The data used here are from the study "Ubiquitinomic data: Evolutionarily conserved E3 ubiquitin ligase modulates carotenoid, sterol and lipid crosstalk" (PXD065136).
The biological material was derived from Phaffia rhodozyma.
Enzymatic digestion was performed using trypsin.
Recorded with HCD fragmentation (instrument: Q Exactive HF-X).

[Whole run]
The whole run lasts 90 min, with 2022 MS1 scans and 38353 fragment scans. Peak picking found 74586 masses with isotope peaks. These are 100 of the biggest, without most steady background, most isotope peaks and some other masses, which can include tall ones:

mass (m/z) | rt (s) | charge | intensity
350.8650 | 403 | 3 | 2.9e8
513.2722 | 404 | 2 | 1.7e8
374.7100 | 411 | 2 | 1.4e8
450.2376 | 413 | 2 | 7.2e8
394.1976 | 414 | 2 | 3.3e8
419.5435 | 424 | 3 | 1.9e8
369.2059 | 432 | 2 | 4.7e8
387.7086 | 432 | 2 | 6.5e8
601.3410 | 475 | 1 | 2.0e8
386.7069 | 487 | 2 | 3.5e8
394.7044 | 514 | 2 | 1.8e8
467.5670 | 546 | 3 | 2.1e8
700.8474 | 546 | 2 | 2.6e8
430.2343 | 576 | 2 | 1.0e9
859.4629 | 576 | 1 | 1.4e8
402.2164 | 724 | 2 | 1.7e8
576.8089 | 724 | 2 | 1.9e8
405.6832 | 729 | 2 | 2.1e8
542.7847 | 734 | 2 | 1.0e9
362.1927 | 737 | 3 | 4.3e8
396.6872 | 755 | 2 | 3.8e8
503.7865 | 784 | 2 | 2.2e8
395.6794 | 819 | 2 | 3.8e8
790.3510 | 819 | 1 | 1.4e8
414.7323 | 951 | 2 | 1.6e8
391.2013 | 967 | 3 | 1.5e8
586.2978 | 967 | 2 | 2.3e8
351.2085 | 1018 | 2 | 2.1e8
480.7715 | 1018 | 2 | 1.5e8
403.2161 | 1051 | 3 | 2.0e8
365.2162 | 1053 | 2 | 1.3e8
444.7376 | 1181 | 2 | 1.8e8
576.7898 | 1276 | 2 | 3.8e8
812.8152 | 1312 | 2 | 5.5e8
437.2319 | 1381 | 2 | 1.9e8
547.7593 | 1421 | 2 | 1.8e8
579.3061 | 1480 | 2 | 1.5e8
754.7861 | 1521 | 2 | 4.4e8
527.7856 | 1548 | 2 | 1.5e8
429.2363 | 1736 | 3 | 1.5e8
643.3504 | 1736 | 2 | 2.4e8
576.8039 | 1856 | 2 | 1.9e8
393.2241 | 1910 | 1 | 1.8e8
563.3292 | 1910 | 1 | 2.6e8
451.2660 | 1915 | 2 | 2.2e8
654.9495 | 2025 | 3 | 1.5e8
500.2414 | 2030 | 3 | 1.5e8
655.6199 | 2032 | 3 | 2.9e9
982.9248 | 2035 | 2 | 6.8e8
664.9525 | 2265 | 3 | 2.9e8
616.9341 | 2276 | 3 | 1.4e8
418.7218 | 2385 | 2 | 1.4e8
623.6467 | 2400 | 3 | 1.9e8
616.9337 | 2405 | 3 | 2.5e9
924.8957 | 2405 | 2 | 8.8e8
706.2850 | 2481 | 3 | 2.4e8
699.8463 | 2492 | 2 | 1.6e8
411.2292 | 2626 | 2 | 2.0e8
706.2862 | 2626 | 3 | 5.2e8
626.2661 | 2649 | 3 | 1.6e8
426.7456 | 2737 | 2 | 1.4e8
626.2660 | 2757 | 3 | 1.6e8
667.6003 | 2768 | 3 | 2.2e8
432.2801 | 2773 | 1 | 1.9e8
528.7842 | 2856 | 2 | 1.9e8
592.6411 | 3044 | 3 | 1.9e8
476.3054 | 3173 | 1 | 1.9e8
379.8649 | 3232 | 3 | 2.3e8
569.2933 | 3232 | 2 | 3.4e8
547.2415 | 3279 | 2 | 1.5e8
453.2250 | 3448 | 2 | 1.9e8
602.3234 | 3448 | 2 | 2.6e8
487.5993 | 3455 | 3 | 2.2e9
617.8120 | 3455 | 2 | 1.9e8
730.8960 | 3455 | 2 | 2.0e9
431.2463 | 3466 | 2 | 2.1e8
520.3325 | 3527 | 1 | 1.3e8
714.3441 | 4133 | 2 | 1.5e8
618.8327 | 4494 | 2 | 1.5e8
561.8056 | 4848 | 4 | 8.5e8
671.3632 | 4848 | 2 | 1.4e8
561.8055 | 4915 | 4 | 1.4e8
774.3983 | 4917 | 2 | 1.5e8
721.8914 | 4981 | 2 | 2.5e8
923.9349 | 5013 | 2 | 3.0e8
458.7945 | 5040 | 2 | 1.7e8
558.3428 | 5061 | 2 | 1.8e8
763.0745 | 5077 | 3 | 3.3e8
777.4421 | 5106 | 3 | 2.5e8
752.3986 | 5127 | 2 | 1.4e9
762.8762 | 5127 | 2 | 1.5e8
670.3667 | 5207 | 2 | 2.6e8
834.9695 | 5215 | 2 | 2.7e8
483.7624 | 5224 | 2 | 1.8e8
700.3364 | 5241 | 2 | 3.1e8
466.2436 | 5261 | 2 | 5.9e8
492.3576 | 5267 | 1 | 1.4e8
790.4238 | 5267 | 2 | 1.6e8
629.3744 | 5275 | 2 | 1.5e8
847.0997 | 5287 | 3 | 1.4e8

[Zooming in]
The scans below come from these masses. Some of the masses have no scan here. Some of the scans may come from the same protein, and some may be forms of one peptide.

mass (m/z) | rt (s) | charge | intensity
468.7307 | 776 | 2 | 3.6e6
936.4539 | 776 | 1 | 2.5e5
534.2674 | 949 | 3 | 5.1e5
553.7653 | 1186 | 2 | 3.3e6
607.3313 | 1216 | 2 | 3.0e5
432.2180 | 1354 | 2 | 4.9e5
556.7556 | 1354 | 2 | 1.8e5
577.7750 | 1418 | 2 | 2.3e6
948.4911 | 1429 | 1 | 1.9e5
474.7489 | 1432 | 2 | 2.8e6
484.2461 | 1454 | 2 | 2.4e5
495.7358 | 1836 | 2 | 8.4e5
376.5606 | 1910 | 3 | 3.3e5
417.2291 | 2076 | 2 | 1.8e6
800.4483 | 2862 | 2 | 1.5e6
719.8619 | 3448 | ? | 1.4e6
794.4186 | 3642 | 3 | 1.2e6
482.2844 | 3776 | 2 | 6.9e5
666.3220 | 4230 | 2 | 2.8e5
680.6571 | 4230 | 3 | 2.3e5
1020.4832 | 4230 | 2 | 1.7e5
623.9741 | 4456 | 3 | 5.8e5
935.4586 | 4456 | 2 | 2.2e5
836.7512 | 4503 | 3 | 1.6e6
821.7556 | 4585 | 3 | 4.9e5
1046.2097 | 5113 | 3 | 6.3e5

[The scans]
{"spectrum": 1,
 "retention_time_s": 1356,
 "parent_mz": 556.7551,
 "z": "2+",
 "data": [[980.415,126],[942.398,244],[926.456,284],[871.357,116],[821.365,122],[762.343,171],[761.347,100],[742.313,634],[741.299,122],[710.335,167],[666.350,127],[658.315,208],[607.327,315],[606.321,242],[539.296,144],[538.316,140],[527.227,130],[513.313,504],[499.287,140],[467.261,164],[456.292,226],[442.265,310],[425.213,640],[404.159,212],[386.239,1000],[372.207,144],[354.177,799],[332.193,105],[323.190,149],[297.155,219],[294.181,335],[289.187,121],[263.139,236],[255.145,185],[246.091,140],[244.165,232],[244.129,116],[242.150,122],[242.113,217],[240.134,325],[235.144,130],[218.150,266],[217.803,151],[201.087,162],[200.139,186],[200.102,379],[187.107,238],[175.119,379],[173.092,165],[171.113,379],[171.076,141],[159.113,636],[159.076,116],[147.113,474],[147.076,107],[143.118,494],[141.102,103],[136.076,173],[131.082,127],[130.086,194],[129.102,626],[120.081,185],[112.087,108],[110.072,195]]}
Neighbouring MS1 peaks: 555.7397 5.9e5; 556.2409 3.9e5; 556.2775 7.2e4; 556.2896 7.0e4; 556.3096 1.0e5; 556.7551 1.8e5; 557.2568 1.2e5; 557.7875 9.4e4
Fragment ions: y1 at 147.113; y4 at 527.227; y6 at 742.313; y7 at 871.357; y8 at 942.398; b2 at 171.113; b3 at 242.150; y1-H2O at 129.102; y1-NH3 at 130.086; a2 at 143.118; imm(Y) at 136.076
Assignment: GLAESQGC(+57.02)YK
Estimated confidence: 99%
Protein: Glucosamine-phosphate N-acetyltransferase (A0A0F7SLP8, Phaffia rhodozyma)

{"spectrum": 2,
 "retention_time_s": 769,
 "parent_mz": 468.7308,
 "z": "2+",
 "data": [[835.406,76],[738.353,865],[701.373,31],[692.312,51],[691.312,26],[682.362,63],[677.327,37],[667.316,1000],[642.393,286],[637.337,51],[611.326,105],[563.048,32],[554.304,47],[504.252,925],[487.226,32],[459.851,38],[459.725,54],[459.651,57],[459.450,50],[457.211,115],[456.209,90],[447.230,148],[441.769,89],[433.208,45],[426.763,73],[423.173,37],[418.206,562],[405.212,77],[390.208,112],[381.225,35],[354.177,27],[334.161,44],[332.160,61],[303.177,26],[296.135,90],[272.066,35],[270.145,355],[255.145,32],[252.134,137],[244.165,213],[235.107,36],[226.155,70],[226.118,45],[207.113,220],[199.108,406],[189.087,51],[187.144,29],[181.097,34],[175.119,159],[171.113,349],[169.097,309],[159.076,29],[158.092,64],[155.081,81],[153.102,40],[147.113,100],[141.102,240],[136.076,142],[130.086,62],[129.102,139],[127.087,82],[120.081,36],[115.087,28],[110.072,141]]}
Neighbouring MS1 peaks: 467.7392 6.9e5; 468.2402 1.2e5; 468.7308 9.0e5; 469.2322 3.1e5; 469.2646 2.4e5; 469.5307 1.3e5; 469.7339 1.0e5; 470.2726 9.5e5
Fragment ions: y1 at 175.119; y3 at 303.177; y4 at 390.208; y5 at 447.230; y6 at 504.252; y7 at 667.316; y7++ at 334.161; y8 at 738.353; y9 at 835.406; y9++ at 418.206; b2 at 199.108; b3 at 270.145; b4 at 433.208; y1-NH3 at 158.092; y6-NH3 at 487.226; b2-H2O at 181.097; b3-H2O at 252.134; a2 at 171.113; a4 at 405.212; precursor-H2O++ at 459.725; internal PA-CO at 141.102; internal PA at 169.097; internal AY-CO at 207.113; internal AY at 235.107; internal PAY at 332.160; imm(Y) at 136.076
Assignment: TPAYGGSGAR
Estimated confidence: 99%
Protein: Transcription elongation factor SPT5 (A0A0F7SS46, Phaffia rhodozyma)

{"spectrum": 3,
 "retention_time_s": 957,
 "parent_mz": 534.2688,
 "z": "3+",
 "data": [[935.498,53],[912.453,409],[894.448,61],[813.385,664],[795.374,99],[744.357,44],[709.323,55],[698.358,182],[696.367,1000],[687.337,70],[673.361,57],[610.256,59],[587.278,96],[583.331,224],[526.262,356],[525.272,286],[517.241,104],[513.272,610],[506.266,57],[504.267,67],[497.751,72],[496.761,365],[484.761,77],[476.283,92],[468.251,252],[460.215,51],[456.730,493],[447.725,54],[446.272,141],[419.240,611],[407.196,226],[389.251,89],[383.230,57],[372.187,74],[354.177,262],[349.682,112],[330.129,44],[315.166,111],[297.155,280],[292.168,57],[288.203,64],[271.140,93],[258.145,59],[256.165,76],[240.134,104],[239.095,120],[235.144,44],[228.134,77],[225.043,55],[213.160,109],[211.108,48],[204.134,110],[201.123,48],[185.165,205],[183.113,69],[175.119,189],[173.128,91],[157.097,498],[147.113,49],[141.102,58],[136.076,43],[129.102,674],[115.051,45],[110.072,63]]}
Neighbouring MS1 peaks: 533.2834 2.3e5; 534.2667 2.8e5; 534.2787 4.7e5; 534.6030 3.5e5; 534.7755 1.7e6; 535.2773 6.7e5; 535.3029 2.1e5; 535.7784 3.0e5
Fragment ions: none
Assignment: no reliable match

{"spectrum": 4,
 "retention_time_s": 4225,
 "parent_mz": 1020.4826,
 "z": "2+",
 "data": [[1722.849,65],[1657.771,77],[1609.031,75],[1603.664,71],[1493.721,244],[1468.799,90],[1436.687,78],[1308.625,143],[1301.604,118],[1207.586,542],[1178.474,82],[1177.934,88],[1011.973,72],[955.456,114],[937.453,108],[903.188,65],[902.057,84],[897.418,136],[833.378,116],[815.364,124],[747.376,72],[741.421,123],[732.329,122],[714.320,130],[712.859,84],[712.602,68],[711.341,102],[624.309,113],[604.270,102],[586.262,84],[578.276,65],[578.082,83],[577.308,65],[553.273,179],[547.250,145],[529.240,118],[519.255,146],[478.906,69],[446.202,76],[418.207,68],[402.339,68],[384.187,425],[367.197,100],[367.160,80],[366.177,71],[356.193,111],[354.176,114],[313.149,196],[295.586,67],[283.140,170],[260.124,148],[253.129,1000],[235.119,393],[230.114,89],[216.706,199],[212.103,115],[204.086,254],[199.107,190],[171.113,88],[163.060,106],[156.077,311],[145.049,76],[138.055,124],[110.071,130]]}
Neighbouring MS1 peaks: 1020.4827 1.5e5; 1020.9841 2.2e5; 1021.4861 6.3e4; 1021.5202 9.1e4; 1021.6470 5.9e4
Fragment ions: y1 at 156.077; y2 at 253.129; y3 at 354.176; y6 at 553.273; y7 at 624.309; y8 at 711.341; y9 at 897.418; y13 at 1207.586; y14 at 1308.625; y16 at 1436.687; y17 at 1493.721; b2 at 199.107; b3 at 313.149; b4 at 384.187; b5 at 547.250; b6 at 604.270; b8 at 732.329; b9 at 833.378; y2-H2O at 235.119; b4-H2O at 366.177; b4-NH3 at 367.160; b5-H2O at 529.240; b6-H2O at 586.262; b8-H2O at 714.320; b9-H2O at 815.364; a2 at 171.113; a4 at 356.193; a5 at 519.255; precursor-NH3++ at 1011.973; internal PN at 212.103; internal GAT at 230.114; internal PNA at 283.140; internal PNAY at 446.202; imm(H) at 110.071
Assignment: TPNAYGGATPGGVWSAGAATPH
Estimated confidence: 99%
Protein: Transcription elongation factor SPT5 (A0A0F7SS46, Phaffia rhodozyma)

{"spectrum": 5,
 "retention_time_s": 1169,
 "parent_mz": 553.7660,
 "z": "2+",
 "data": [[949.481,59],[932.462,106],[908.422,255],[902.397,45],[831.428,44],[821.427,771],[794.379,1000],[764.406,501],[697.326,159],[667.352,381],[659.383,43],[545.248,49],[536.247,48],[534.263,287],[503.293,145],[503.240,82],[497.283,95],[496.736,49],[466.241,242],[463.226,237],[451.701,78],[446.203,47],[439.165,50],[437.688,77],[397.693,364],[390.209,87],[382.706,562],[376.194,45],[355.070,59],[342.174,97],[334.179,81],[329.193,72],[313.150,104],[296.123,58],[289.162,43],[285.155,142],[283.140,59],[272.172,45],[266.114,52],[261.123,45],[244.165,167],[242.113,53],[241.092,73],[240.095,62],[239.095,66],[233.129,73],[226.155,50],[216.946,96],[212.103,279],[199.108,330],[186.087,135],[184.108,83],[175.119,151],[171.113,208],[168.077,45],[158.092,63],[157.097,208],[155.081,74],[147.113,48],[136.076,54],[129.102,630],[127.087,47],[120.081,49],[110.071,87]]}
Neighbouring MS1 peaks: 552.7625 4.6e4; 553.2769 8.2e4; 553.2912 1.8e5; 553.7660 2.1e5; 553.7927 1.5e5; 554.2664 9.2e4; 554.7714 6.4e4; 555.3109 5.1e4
Fragment ions: y1 at 175.119; y3 at 289.162; y4 at 376.194; y5 at 463.226; y6 at 534.263; y7 at 697.326; y8 at 794.379; y8++ at 397.693; y9 at 908.422; y10++ at 503.240; b2 at 199.108; b3 at 313.150; y1-NH3 at 158.092; y5-NH3 at 446.203; b3-NH3 at 296.123; a2 at 171.113; a3 at 285.155; precursor-NH3++ at 545.248; imm(Y) at 136.076
Assignment: TPNPYASSGGR
Estimated confidence: 99%
Protein: Transcription elongation factor SPT5 (A0A0F7SS46, Phaffia rhodozyma)

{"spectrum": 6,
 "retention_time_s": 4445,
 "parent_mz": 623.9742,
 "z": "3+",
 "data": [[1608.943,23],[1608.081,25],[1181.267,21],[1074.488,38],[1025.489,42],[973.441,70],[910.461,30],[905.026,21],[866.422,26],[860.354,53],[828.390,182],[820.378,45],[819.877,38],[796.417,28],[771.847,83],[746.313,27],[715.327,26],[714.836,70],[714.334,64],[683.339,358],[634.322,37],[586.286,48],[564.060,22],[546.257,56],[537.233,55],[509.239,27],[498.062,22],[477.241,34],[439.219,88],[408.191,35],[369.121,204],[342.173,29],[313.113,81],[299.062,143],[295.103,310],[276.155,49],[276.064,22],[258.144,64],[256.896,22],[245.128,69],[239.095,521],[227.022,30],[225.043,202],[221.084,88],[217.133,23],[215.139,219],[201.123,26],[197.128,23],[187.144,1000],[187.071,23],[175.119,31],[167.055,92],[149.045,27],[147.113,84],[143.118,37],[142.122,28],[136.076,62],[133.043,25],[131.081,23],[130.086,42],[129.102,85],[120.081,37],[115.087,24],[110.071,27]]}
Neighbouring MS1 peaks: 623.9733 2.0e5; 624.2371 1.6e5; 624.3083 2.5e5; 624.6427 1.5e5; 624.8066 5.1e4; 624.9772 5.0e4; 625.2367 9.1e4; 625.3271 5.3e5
Fragment ions: y1 at 147.113; y2 at 276.155; y3 at 439.219; y4 at 586.286; y5 at 683.339; y5++ at 342.173; y6 at 796.417; y7 at 910.461; y8 at 1025.489; y10++ at 634.322; y11++ at 714.334; y12++ at 771.847; y13++ at 828.390; b2 at 215.139; b9 at 1074.488; y1-H2O at 129.102; y1-NH3 at 130.086; y2-H2O at 258.144; y13-NH3++ at 819.877; b2-H2O at 197.128; a2 at 187.144; internal PF-CO at 217.133; internal PF at 245.128; internal DC(+57.02) at 276.064; internal PFY at 408.191; internal PFYE at 537.233; imm(F) at 120.081; imm(C(cam)) at 133.043; imm(Y) at 136.076; y11++ isotope at 714.836; y13-NH3++ isotope at 820.378
Assignment: TILDC(+57.02)NKDNIPFYEK
Estimated confidence: 99%
Protein: Glucosamine-phosphate N-acetyltransferase (A0A0F7SLP8, Phaffia rhodozyma)

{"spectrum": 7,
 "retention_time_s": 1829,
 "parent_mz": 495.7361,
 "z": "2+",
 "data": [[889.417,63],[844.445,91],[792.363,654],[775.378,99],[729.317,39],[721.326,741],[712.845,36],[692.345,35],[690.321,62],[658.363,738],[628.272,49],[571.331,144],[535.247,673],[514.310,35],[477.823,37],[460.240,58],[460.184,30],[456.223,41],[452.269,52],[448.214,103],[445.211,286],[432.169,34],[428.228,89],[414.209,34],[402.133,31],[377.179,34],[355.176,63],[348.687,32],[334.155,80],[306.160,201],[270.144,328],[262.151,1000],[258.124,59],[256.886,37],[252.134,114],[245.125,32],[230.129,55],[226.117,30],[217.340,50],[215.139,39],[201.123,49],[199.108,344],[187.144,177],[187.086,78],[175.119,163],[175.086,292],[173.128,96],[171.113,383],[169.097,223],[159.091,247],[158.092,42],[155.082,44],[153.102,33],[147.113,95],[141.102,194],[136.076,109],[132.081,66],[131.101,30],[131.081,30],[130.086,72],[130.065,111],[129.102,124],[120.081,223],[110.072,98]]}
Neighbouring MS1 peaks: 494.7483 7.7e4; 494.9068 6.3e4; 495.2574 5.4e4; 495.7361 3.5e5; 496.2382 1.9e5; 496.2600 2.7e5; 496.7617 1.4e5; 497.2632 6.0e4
Fragment ions: y1 at 175.119; y2 at 262.151; y3 at 377.179; y4 at 448.214; y5 at 535.247; y6 at 721.326; y7 at 792.363; y8 at 889.417; y8++ at 445.211; b2 at 199.108; b3 at 270.144; b4 at 456.223; b7 at 729.317; y1-NH3 at 158.092; y2-NH3 at 245.125; b3-H2O at 252.134; a2 at 171.113; a4 at 428.228; internal PA-CO at 141.102; internal PA at 169.097; internal AW-CO at 230.129; internal AW at 258.124; internal PAW at 355.176; internal WSAD at 460.184; internal PAWSAD at 628.272; imm(W) at 159.091
Assignment: TPAWSADSR
Estimated confidence: 99%
Protein: Transcription elongation factor SPT5 (A0A0F7SS46, Phaffia rhodozyma)

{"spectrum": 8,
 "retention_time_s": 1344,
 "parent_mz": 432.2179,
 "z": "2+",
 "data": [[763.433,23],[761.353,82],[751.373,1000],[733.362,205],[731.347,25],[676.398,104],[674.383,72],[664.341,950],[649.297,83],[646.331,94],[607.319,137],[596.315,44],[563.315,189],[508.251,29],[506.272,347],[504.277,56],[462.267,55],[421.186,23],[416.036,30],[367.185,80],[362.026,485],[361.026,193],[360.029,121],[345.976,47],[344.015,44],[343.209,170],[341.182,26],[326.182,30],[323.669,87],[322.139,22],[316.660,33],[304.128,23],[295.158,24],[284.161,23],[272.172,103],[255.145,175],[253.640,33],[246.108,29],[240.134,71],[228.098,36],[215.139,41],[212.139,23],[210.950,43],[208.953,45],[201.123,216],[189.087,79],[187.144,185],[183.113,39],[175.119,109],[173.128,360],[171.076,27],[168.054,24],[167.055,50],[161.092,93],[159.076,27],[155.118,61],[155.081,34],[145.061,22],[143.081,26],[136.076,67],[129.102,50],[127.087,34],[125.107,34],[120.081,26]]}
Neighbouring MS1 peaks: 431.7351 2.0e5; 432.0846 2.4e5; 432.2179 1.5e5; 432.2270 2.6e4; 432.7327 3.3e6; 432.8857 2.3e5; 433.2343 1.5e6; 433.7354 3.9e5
Fragment ions: none
Assignment: unknown

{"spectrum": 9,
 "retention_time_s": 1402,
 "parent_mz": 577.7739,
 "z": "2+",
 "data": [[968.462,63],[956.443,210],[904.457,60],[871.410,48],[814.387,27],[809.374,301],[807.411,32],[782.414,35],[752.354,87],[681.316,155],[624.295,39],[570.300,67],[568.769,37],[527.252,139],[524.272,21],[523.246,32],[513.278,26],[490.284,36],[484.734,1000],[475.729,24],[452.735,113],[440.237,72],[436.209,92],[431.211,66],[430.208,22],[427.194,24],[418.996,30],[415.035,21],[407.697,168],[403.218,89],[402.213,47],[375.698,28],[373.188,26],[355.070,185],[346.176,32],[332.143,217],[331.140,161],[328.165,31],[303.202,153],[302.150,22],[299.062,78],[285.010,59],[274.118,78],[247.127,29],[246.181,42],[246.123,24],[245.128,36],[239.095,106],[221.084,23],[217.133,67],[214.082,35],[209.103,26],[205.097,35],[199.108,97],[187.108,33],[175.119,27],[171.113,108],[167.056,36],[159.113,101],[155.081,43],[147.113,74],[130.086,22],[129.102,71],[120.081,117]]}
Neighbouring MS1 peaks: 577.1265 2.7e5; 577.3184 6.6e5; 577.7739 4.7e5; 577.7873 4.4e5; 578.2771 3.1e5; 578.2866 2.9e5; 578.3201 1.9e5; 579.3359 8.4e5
Fragment ions: y1 at 175.119; y5 at 523.246; y6 at 624.295; y7 at 681.316; y8 at 752.354; y9 at 809.374; y10 at 956.443; y11++ at 527.252; b2 at 199.108; b3 at 346.176; b3-H2O at 328.165; a2 at 171.113; precursor-H2O++ at 568.769; internal PFG at 302.150; internal PFGA at 373.188; internal PFGAG at 430.208; imm(F) at 120.081
Assignment: TPFGAGTSSSSR
Estimated confidence: 99%
Protein: Transcription elongation factor SPT5 (A0A0F7SS46, Phaffia rhodozyma)

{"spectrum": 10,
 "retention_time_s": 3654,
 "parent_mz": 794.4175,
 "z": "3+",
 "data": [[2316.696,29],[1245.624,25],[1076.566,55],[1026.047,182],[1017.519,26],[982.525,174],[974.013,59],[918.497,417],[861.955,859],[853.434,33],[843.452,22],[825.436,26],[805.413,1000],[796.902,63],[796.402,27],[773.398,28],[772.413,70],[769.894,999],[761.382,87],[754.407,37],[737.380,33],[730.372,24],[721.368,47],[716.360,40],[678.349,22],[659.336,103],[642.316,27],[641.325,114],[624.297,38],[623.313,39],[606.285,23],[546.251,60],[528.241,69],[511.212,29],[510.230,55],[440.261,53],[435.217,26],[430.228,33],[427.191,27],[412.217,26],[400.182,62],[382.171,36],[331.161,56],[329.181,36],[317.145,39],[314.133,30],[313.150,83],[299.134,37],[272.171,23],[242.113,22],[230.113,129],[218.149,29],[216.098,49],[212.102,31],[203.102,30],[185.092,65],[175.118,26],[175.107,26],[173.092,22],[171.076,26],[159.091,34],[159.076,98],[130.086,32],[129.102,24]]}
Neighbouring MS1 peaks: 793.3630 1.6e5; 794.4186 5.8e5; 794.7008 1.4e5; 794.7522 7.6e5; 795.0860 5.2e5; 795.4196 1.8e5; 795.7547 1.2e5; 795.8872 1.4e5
Fragment ions: y1 at 175.118; y2 at 272.171; y4 at 440.261; y14++ at 721.368; y15++ at 769.894; y16++ at 805.413; y17++ at 861.955; y18++ at 918.497; y19++ at 982.525; y20++ at 1026.047; y21++ at 1076.566; b2 at 159.076; b3 at 230.113; b4 at 331.161; b6 at 546.251; b7 at 659.336; b8 at 772.413; b9 at 843.452; y15-NH3++ at 761.382; y16-H2O++ at 796.402; y16-NH3++ at 796.902; y17-NH3++ at 853.434; y19-NH3++ at 974.013; y20-NH3++ at 1017.519; b3-H2O at 212.102; b4-H2O at 313.150; b5-H2O at 400.182; b6-H2O at 528.241; b7-H2O at 641.325; b8-H2O at 754.407; internal AT at 173.092; internal PS at 185.092; internal SQ at 216.098; internal PSG at 242.113; internal TSQ-H2O at 299.134; internal TSQ at 317.145; internal SQL at 329.181; internal TSQL at 430.228
Assignment: TGATSQLIAPSGQFANSGPRPAPR
Estimated confidence: 99%
Protein: Transcription elongation factor SPT5 (A0A0F7SS46, Phaffia rhodozyma)

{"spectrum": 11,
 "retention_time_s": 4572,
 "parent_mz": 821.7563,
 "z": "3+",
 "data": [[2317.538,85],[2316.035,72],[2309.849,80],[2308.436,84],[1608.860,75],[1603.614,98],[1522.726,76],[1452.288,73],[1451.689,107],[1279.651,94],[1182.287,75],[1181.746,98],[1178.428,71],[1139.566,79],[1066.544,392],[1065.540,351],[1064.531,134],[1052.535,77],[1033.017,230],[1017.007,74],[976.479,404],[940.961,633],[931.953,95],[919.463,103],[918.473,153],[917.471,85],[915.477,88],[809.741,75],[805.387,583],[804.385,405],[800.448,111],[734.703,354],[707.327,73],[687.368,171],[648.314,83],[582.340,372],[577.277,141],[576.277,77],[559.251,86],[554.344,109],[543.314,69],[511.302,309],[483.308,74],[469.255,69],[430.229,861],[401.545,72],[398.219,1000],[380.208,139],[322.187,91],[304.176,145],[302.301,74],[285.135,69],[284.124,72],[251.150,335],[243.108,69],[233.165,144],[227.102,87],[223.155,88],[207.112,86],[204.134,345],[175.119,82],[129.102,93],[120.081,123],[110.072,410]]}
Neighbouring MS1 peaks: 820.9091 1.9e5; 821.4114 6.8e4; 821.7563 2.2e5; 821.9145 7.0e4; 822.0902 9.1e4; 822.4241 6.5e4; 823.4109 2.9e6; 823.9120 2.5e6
Fragment ions: y2 at 204.134; y4 at 430.229; y5 at 543.314; y7 at 687.368; y8 at 800.448; y9 at 915.477; y10 at 1052.535; y11 at 1139.566; y16++ at 940.961; y17++ at 976.479; y18++ at 1033.017; y19+++ at 734.703; b3 at 398.219; b4 at 511.302; b5 at 582.340; b17++ at 1017.007; b18++ at 1065.540; y1-H2O at 129.102; y16-H2O++ at 931.953; b3-H2O at 380.208; a2 at 233.165; a4 at 483.308; a5 at 554.344; internal HL-CO at 223.155; internal PE at 227.102; internal HL at 251.150; internal PEG at 284.124; internal FH at 285.135; internal HLA at 322.187; internal FHLA at 469.255; imm(H) at 110.072; imm(F) at 120.081
Assignment: LFHLAPSWEK(+114.04)SHDLGSLPEGK isolated at M+1
Estimated confidence: 99%
Protein: Synaptic vesicle transporter SVOP and related transporters (Major facilitator superfamily) (A0A0F7SVD2, Phaffia rhodozyma)

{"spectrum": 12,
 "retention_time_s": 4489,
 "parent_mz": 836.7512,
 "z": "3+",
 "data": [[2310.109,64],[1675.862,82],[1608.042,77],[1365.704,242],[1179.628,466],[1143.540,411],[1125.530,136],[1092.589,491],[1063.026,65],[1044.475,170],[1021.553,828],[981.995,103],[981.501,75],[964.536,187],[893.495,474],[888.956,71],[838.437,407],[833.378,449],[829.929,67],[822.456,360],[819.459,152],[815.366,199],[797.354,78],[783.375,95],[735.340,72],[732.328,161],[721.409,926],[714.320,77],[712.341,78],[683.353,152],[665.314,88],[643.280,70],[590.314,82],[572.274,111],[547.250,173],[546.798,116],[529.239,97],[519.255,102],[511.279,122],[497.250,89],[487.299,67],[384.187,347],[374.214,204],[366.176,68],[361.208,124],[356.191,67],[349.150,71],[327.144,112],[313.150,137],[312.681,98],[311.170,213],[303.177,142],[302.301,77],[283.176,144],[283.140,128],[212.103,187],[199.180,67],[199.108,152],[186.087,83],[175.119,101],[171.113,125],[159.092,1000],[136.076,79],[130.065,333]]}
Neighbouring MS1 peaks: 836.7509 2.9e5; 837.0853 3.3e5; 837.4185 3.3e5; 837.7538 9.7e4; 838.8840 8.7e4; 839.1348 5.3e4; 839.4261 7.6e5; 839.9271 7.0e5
Relative to scan 4, this peptide measures about 468.28 Da heavier. The peaks in common include scan 4's b2, b3, b4, b5, b8 and b9. Moved by the same mass: that scan's y2 to 721.409 (y7 here), y3 to 822.456 (y8 here), y6 to 1021.553 (y11 here), y7 to 1092.589 (y12 here), y8 to 1179.628 (y13 here).
Fragment ions: y1 at 175.119; y3 at 303.177; y4 at 374.214; y5 at 487.299; y6++ at 312.681; y7 at 721.409; y7++ at 361.208; y8 at 822.456; y9 at 893.495; y10 at 964.536; y11 at 1021.553; y11++ at 511.279; y12 at 1092.589; y12++ at 546.798; y13 at 1179.628; y13++ at 590.314; y14 at 1365.704; y14++ at 683.353; y18 at 1675.862; y18++ at 838.437; y19++ at 888.956; y22++ at 981.501; y23++ at 1063.026; b2 at 199.108; b3 at 313.150; b4 at 384.187; b5 at 547.250; b8 at 732.328; b9 at 833.378; b12 at 1044.475; b13 at 1143.540; y18-NH3++ at 829.929; b4-H2O at 366.176; b5-H2O at 529.239; b7-H2O at 643.280; b8-H2O at 714.320; b9-H2O at 815.366; b13-H2O at 1125.530; a2 at 171.113; a4 at 356.191; a5 at 519.255; internal NA at 186.087; internal PN at 212.103; internal PNA at 283.140; internal PGGV at 311.170; internal NAY at 349.150; internal PGGVW at 497.250; imm(Y) at 136.076; imm(W) at 159.092; y22++ isotope at 981.995
Assignment: TPNAYGGATPGGVWSAGAATPHLAGAR
Estimated confidence: 98%
Protein: Transcription elongation factor SPT5 (A0A0F7SS46, Phaffia rhodozyma)

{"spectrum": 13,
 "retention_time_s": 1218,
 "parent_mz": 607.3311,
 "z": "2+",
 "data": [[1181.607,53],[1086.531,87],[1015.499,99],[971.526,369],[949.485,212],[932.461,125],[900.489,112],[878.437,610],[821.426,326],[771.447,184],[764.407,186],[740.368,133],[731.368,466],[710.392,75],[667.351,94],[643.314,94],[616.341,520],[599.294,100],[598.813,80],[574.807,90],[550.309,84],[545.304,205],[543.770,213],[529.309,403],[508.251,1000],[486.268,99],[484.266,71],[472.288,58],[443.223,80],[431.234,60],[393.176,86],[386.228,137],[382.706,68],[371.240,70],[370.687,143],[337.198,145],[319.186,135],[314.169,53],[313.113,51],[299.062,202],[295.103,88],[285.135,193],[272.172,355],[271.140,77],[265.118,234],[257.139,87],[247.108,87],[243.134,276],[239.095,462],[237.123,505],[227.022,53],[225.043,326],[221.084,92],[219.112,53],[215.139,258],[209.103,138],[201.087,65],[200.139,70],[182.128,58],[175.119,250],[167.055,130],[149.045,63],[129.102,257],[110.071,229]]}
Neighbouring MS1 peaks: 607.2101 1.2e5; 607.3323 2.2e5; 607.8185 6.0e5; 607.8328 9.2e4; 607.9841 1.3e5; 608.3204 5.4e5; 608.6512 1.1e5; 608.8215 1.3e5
Fragment ions: y1 at 175.119; y2 at 272.172; y3 at 371.240; y4 at 472.288; y5 at 529.309; y6 at 771.447; y6++ at 386.228; y7 at 900.489; y8 at 971.526; y8++ at 486.268; b2 at 243.134; b3 at 314.169; a2 at 215.139; precursor-NH3++ at 598.813; internal AEK(+114.04) at 443.223
Assignment: LEAEK(+114.04)GTVPR
Estimated confidence: 99%
Protein: Cytochrome P450 CYP4/CYP19/CYP26 subfamilies (A0A0F7SE71, Phaffia rhodozyma)

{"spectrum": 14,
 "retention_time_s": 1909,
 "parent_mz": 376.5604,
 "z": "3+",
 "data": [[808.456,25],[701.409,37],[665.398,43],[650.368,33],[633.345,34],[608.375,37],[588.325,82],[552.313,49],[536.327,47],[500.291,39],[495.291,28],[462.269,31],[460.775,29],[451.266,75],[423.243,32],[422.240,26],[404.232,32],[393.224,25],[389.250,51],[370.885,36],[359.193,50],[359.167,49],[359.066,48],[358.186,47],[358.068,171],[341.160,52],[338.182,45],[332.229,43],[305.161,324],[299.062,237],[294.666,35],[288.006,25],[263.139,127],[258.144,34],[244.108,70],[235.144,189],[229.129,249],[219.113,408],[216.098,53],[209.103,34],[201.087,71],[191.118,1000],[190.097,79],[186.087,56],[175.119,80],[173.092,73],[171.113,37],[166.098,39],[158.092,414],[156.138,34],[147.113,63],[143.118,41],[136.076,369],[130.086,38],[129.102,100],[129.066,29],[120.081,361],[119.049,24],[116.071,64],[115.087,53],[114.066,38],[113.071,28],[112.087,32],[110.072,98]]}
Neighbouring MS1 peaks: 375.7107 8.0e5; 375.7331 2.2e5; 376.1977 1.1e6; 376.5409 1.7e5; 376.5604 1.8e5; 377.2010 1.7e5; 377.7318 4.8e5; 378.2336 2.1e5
Fragment ions: y1 at 175.119; y2 at 338.182; y3 at 451.266; y4 at 588.325; y4++ at 294.666; y5 at 701.409; y8++ at 500.291; y1-NH3 at 158.092; precursor-NH3+++ at 370.885; imm(H) at 110.072; imm(R-NH3) at 112.087; imm(Y) at 136.076
Assignment: KGQILHIYR
Estimated confidence: 99%
Protein: Transcription elongation factor SPT5 (A0A0F7SS46, Phaffia rhodozyma)

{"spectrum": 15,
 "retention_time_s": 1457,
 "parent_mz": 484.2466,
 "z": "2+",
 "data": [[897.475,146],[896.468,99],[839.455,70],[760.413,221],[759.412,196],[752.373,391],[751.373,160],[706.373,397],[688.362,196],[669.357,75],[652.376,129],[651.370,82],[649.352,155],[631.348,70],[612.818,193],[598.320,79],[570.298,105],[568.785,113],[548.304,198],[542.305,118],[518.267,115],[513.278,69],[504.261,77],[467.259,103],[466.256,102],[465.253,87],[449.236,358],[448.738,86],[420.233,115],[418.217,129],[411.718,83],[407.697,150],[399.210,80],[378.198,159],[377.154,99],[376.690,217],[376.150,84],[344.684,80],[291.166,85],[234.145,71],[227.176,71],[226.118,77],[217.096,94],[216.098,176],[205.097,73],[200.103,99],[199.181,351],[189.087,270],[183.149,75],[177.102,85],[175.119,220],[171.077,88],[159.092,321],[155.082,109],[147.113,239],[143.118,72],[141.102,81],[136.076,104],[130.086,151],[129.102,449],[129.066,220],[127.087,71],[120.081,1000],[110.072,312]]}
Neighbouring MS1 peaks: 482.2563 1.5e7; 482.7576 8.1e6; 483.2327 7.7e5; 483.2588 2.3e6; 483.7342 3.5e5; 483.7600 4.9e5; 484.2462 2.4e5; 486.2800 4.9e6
Fragment ions: y1 at 147.113; y2 at 234.145; y3 at 291.166; y4 at 378.198; y5 at 449.236; y6 at 548.304; y7 at 649.352; y8 at 706.373; y1-H2O at 129.102; y1-NH3 at 130.086; y8-H2O at 688.362; y8-H2O++ at 344.684; y9-H2O++ at 418.217; internal ASG at 216.098; imm(F) at 120.081
Assignment: GGFGTVASGSK
Estimated confidence: 99%
Protein: Transcription elongation factor SPT5 (A0A0F7SS46, Phaffia rhodozyma)

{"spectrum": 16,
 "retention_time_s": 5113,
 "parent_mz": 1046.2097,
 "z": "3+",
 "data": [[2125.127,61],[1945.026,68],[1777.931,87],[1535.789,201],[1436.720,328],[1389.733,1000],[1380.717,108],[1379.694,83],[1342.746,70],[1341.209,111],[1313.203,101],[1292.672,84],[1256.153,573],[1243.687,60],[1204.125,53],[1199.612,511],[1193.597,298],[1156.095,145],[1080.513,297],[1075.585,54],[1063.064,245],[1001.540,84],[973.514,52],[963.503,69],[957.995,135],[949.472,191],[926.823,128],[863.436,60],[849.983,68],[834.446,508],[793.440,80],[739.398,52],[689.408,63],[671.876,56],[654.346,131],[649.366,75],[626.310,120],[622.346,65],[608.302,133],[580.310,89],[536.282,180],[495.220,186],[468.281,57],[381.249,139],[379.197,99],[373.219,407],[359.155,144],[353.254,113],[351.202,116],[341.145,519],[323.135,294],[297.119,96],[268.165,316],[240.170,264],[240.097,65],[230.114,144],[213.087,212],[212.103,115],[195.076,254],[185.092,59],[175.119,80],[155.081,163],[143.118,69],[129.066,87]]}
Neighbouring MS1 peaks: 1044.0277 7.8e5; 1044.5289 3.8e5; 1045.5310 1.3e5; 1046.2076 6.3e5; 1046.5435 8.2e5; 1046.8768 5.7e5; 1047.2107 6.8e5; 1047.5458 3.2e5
Fragment ions: y1 at 175.119; y3 at 373.219; y4 at 536.282; y5 at 649.366; y7 at 834.446; y8 at 949.472; y9 at 1080.513; y10 at 1193.597; y11 at 1292.672; y12 at 1379.694; y13 at 1436.720; y14 at 1535.789; y15 at 1777.931; y16++ at 957.995; y18 at 2125.127; y18++ at 1063.064; y20++ at 1156.095; y21++ at 1199.612; y22++ at 1256.153; y24++ at 1341.209; y25++ at 1389.733; y25+++ at 926.823; b3 at 359.155; b6 at 626.310; b7 at 739.398; y25-H2O++ at 1380.717; b2-H2O at 213.087; b3-H2O at 341.145; b5-H2O at 495.220; b6-H2O at 608.302; b18-H2O++ at 963.503; internal PG at 155.081; internal TQ-H2O at 212.103; internal TQ at 230.114; internal PGI at 268.165; internal PGII at 381.249; internal PGIIS at 468.281; internal PLHK(+114.04)V at 689.408
Assignment: ETQPGIISGEPLHK(+114.04)VGSVLMDGQLYPTR
Estimated confidence: 99%
Protein: Synaptic vesicle transporter SVOP and related transporters (Major facilitator superfamily) (A0A0F7SVD2, Phaffia rhodozyma)

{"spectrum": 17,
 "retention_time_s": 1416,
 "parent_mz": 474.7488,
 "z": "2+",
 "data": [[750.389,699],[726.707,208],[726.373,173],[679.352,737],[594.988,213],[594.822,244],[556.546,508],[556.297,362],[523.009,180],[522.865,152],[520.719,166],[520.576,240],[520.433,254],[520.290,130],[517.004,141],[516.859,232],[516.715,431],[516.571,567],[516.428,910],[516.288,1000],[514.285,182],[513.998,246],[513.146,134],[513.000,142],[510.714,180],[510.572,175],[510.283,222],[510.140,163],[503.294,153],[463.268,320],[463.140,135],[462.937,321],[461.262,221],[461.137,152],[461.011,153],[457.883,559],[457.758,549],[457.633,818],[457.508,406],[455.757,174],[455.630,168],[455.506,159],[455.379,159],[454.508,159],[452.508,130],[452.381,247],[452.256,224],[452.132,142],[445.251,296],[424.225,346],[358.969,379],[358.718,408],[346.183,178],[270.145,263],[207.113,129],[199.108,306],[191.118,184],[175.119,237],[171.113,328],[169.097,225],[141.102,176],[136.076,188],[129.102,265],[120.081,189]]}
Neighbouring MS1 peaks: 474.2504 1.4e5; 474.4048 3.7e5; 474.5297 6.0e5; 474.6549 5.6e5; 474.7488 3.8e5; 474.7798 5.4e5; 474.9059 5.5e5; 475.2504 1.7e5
Fragment ions: y1 at 175.119; y3 at 346.183; y4 at 445.251; y5 at 516.288; y6 at 679.352; y7 at 750.389; y8++ at 424.225; b2 at 199.108; b3 at 270.145; a2 at 171.113; imm(Y) at 136.076
Assignment: TPAYAVGNR
Estimated confidence: 99%
Protein: Transcription elongation factor SPT5 (A0A0F7SS46, Phaffia rhodozyma)

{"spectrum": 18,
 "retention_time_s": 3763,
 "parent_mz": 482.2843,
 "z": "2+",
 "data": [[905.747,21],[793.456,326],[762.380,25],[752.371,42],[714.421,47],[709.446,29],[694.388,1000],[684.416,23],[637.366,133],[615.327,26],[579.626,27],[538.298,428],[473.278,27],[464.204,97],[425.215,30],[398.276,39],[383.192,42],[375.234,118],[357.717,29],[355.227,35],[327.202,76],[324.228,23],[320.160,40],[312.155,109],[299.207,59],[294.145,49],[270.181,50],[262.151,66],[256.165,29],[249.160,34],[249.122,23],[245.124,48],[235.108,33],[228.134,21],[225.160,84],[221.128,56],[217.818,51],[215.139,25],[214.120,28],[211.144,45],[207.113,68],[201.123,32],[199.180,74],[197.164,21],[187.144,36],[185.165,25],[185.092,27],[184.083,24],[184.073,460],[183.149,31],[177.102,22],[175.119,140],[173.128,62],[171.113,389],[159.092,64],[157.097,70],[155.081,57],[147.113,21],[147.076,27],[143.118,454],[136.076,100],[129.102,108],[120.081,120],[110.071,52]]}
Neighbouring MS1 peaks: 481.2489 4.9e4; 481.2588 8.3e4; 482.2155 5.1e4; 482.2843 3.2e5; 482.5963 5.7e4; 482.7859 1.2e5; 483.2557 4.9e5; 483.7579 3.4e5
Fragment ions: y1 at 175.119; y2 at 262.151; y3 at 375.234; y4 at 538.298; y5 at 637.366; y6 at 694.388; y7 at 793.456; b2 at 171.113; b3 at 270.181; b4 at 327.202; y2-NH3 at 245.124; a2 at 143.118; a4 at 299.207; precursor-H2O++ at 473.278; internal VG-CO at 129.102; internal VG at 157.097; internal IS-CO at 173.128; internal IS at 201.123; internal VGV at 256.165; internal GVY at 320.160; imm(Y) at 136.076
Assignment: GLVGVYISR
Estimated confidence: 99%
Protein: Transcription elongation factor SPT5 (A0A0F7SS46, Phaffia rhodozyma)

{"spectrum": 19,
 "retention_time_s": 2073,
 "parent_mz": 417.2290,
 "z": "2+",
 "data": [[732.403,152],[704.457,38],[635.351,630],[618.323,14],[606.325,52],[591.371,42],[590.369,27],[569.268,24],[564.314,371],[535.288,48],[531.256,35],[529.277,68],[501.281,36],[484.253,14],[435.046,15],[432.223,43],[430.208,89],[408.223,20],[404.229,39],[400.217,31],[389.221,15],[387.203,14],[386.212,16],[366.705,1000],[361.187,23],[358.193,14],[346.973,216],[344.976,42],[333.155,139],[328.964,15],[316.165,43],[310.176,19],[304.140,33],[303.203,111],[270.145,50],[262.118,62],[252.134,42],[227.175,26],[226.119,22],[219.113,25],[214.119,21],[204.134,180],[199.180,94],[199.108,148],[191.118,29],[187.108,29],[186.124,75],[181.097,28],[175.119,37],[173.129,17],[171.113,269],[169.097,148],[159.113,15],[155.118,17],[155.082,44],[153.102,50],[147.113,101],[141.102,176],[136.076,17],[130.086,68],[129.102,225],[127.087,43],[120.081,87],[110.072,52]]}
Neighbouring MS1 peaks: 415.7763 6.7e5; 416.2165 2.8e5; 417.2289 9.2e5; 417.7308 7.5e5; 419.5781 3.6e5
Fragment ions: y1 at 147.113; y2 at 204.134; y3 at 303.203; y5 at 564.314; y6 at 635.351; y7 at 732.403; y7++ at 366.705; b2 at 199.108; b3 at 270.145; b5 at 531.256; y1-H2O at 129.102; y1-NH3 at 130.086; y2-H2O at 186.124; y2-NH3 at 187.108; y4-NH3 at 400.217; y6-NH3 at 618.323; y7-NH3++ at 358.193; b2-H2O at 181.097; b3-H2O at 252.134; a2 at 171.113; precursor-H2O++ at 408.223; internal PA-CO at 141.102; internal PA at 169.097; internal AF-CO at 191.118; internal NV at 214.119; internal AF at 219.113; internal FN at 262.118; internal PAF at 316.165; internal AFN at 333.155; internal FNV at 361.187; internal PAFN at 430.208; internal AFNV at 432.223; internal PAFNV at 529.277; imm(F) at 120.081
Assignment: TPAFNVGK
Estimated confidence: 99%
Protein: Transcription elongation factor SPT5 (A0A0F7SS46, Phaffia rhodozyma)

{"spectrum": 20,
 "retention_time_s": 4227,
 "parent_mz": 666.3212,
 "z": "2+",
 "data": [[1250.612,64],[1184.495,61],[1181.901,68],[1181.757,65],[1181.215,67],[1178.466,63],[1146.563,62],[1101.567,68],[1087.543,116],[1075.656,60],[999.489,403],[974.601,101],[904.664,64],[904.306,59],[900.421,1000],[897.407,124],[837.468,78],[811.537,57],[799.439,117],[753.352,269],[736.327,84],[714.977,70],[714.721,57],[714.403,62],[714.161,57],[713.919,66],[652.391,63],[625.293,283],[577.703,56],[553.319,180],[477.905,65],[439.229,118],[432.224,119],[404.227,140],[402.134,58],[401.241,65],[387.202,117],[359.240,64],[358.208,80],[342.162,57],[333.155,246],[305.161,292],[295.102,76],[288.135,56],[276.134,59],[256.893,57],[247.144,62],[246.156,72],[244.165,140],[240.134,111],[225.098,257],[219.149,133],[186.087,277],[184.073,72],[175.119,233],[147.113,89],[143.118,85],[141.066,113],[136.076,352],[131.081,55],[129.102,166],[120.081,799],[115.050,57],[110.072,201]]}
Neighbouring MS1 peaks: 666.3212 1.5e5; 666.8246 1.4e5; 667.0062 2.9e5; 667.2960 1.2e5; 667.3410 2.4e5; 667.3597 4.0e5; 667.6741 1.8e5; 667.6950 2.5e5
Fragment ions: y1 at 175.119; y3 at 439.229; y5 at 625.293; y6 at 753.352; y7 at 900.421; y8 at 999.489; y9 at 1146.563; b2 at 115.050; b3 at 186.087; b4 at 333.155; b5 at 432.224; y6-NH3 at 736.327; a4 at 305.161; a5 at 404.227; internal FV-CO at 219.149; internal FV at 247.144; internal FQ at 276.134; imm(F) at 120.081; imm(Y) at 136.076
Assignment: GGAFVFQGETYR
Estimated confidence: 99%
Protein: Transcription elongation factor SPT5 (A0A0F7SS46, Phaffia rhodozyma)

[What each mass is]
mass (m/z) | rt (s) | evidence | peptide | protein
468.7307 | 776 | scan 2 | TPAYGGSGAR | Transcription elongation factor SPT5 (A0A0F7SS46)
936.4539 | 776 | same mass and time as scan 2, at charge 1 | TPAYGGSGAR | Transcription elongation factor SPT5 (A0A0F7SS46)
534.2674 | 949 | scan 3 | unlabelled | -
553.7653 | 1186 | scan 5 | TPNPYASSGGR | Transcription elongation factor SPT5 (A0A0F7SS46)
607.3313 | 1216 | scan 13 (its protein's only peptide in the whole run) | LEAEK(+114.04)GTVPR | Cytochrome P450 CYP4/CYP19/CYP26 subfamilies (A0A0F7SE71) (rests on one peptide)
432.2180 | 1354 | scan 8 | unlabelled | -
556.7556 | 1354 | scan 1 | GLAESQGC(+57.02)YK | Glucosamine-phosphate N-acetyltransferase (A0A0F7SLP8)
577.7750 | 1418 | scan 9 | TPFGAGTSSSSR | Transcription elongation factor SPT5 (A0A0F7SS46)
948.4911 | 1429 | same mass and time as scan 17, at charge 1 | TPAYAVGNR | Transcription elongation factor SPT5 (A0A0F7SS46)
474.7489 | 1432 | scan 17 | TPAYAVGNR | Transcription elongation factor SPT5 (A0A0F7SS46)
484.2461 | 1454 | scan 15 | GGFGTVASGSK | Transcription elongation factor SPT5 (A0A0F7SS46)
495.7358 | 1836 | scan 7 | TPAWSADSR | Transcription elongation factor SPT5 (A0A0F7SS46)
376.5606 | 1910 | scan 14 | KGQILHIYR | Transcription elongation factor SPT5 (A0A0F7SS46)
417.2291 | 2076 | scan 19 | TPAFNVGK | Transcription elongation factor SPT5 (A0A0F7SS46)
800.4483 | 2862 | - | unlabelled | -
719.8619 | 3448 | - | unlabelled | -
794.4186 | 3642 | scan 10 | TGATSQLIAPSGQFANSGPRPAPR | Transcription elongation factor SPT5 (A0A0F7SS46)
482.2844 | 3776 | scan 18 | GLVGVYISR | Transcription elongation factor SPT5 (A0A0F7SS46)
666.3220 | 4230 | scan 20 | GGAFVFQGETYR | Transcription elongation factor SPT5 (A0A0F7SS46)
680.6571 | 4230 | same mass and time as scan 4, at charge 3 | TPNAYGGATPGGVWSAGAATPH | Transcription elongation factor SPT5 (A0A0F7SS46)
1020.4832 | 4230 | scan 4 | TPNAYGGATPGGVWSAGAATPH | Transcription elongation factor SPT5 (A0A0F7SS46)
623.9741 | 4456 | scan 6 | TILDC(+57.02)NKDNIPFYEK | Glucosamine-phosphate N-acetyltransferase (A0A0F7SLP8)
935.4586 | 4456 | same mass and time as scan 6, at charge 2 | TILDC(+57.02)NKDNIPFYEK | Glucosamine-phosphate N-acetyltransferase (A0A0F7SLP8)
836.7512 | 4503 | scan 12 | TPNAYGGATPGGVWSAGAATPHLAGAR | Transcription elongation factor SPT5 (A0A0F7SS46)
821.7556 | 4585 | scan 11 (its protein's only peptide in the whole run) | LFHLAPSWEK(+114.04)SHDLGSLPEGK isolated at M+1 | Synaptic vesicle transporter SVOP and related transporters (Major facilitator superfamily) (A0A0F7SVD2) (rests on one peptide)
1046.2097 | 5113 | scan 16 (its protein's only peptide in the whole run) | ETQPGIISGEPLHK(+114.04)VGSVLMDGQLYPTR | Synaptic vesicle transporter SVOP and related transporters (Major facilitator superfamily) (A0A0F7SVD2) (rests on one peptide)

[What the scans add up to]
- Scans 1 and 6: 2 peptides of Glucosamine-phosphate N-acetyltransferase (A0A0F7SLP8, Phaffia rhodozyma). These scans cover residues 140-164 of its 1012 residues.
- Scans 2, 4, 5, 7, 9, 10, 12, 14, 15, 17, 18, 19 and 20: 13 peptides of Transcription elongation factor SPT5 (A0A0F7SS46, Phaffia rhodozyma). These scans cover residues 268-276, 355-365, 390-401, 651-659, 778-801, 828-882 and 893-923 of its 1184 residues.
- Scans 11 and 16: 2 peptides of Synaptic vesicle transporter SVOP and related transporters (Major facilitator superfamily) (A0A0F7SVD2, Phaffia rhodozyma). These scans cover residues 85-105 and 119-146 of its 627 residues.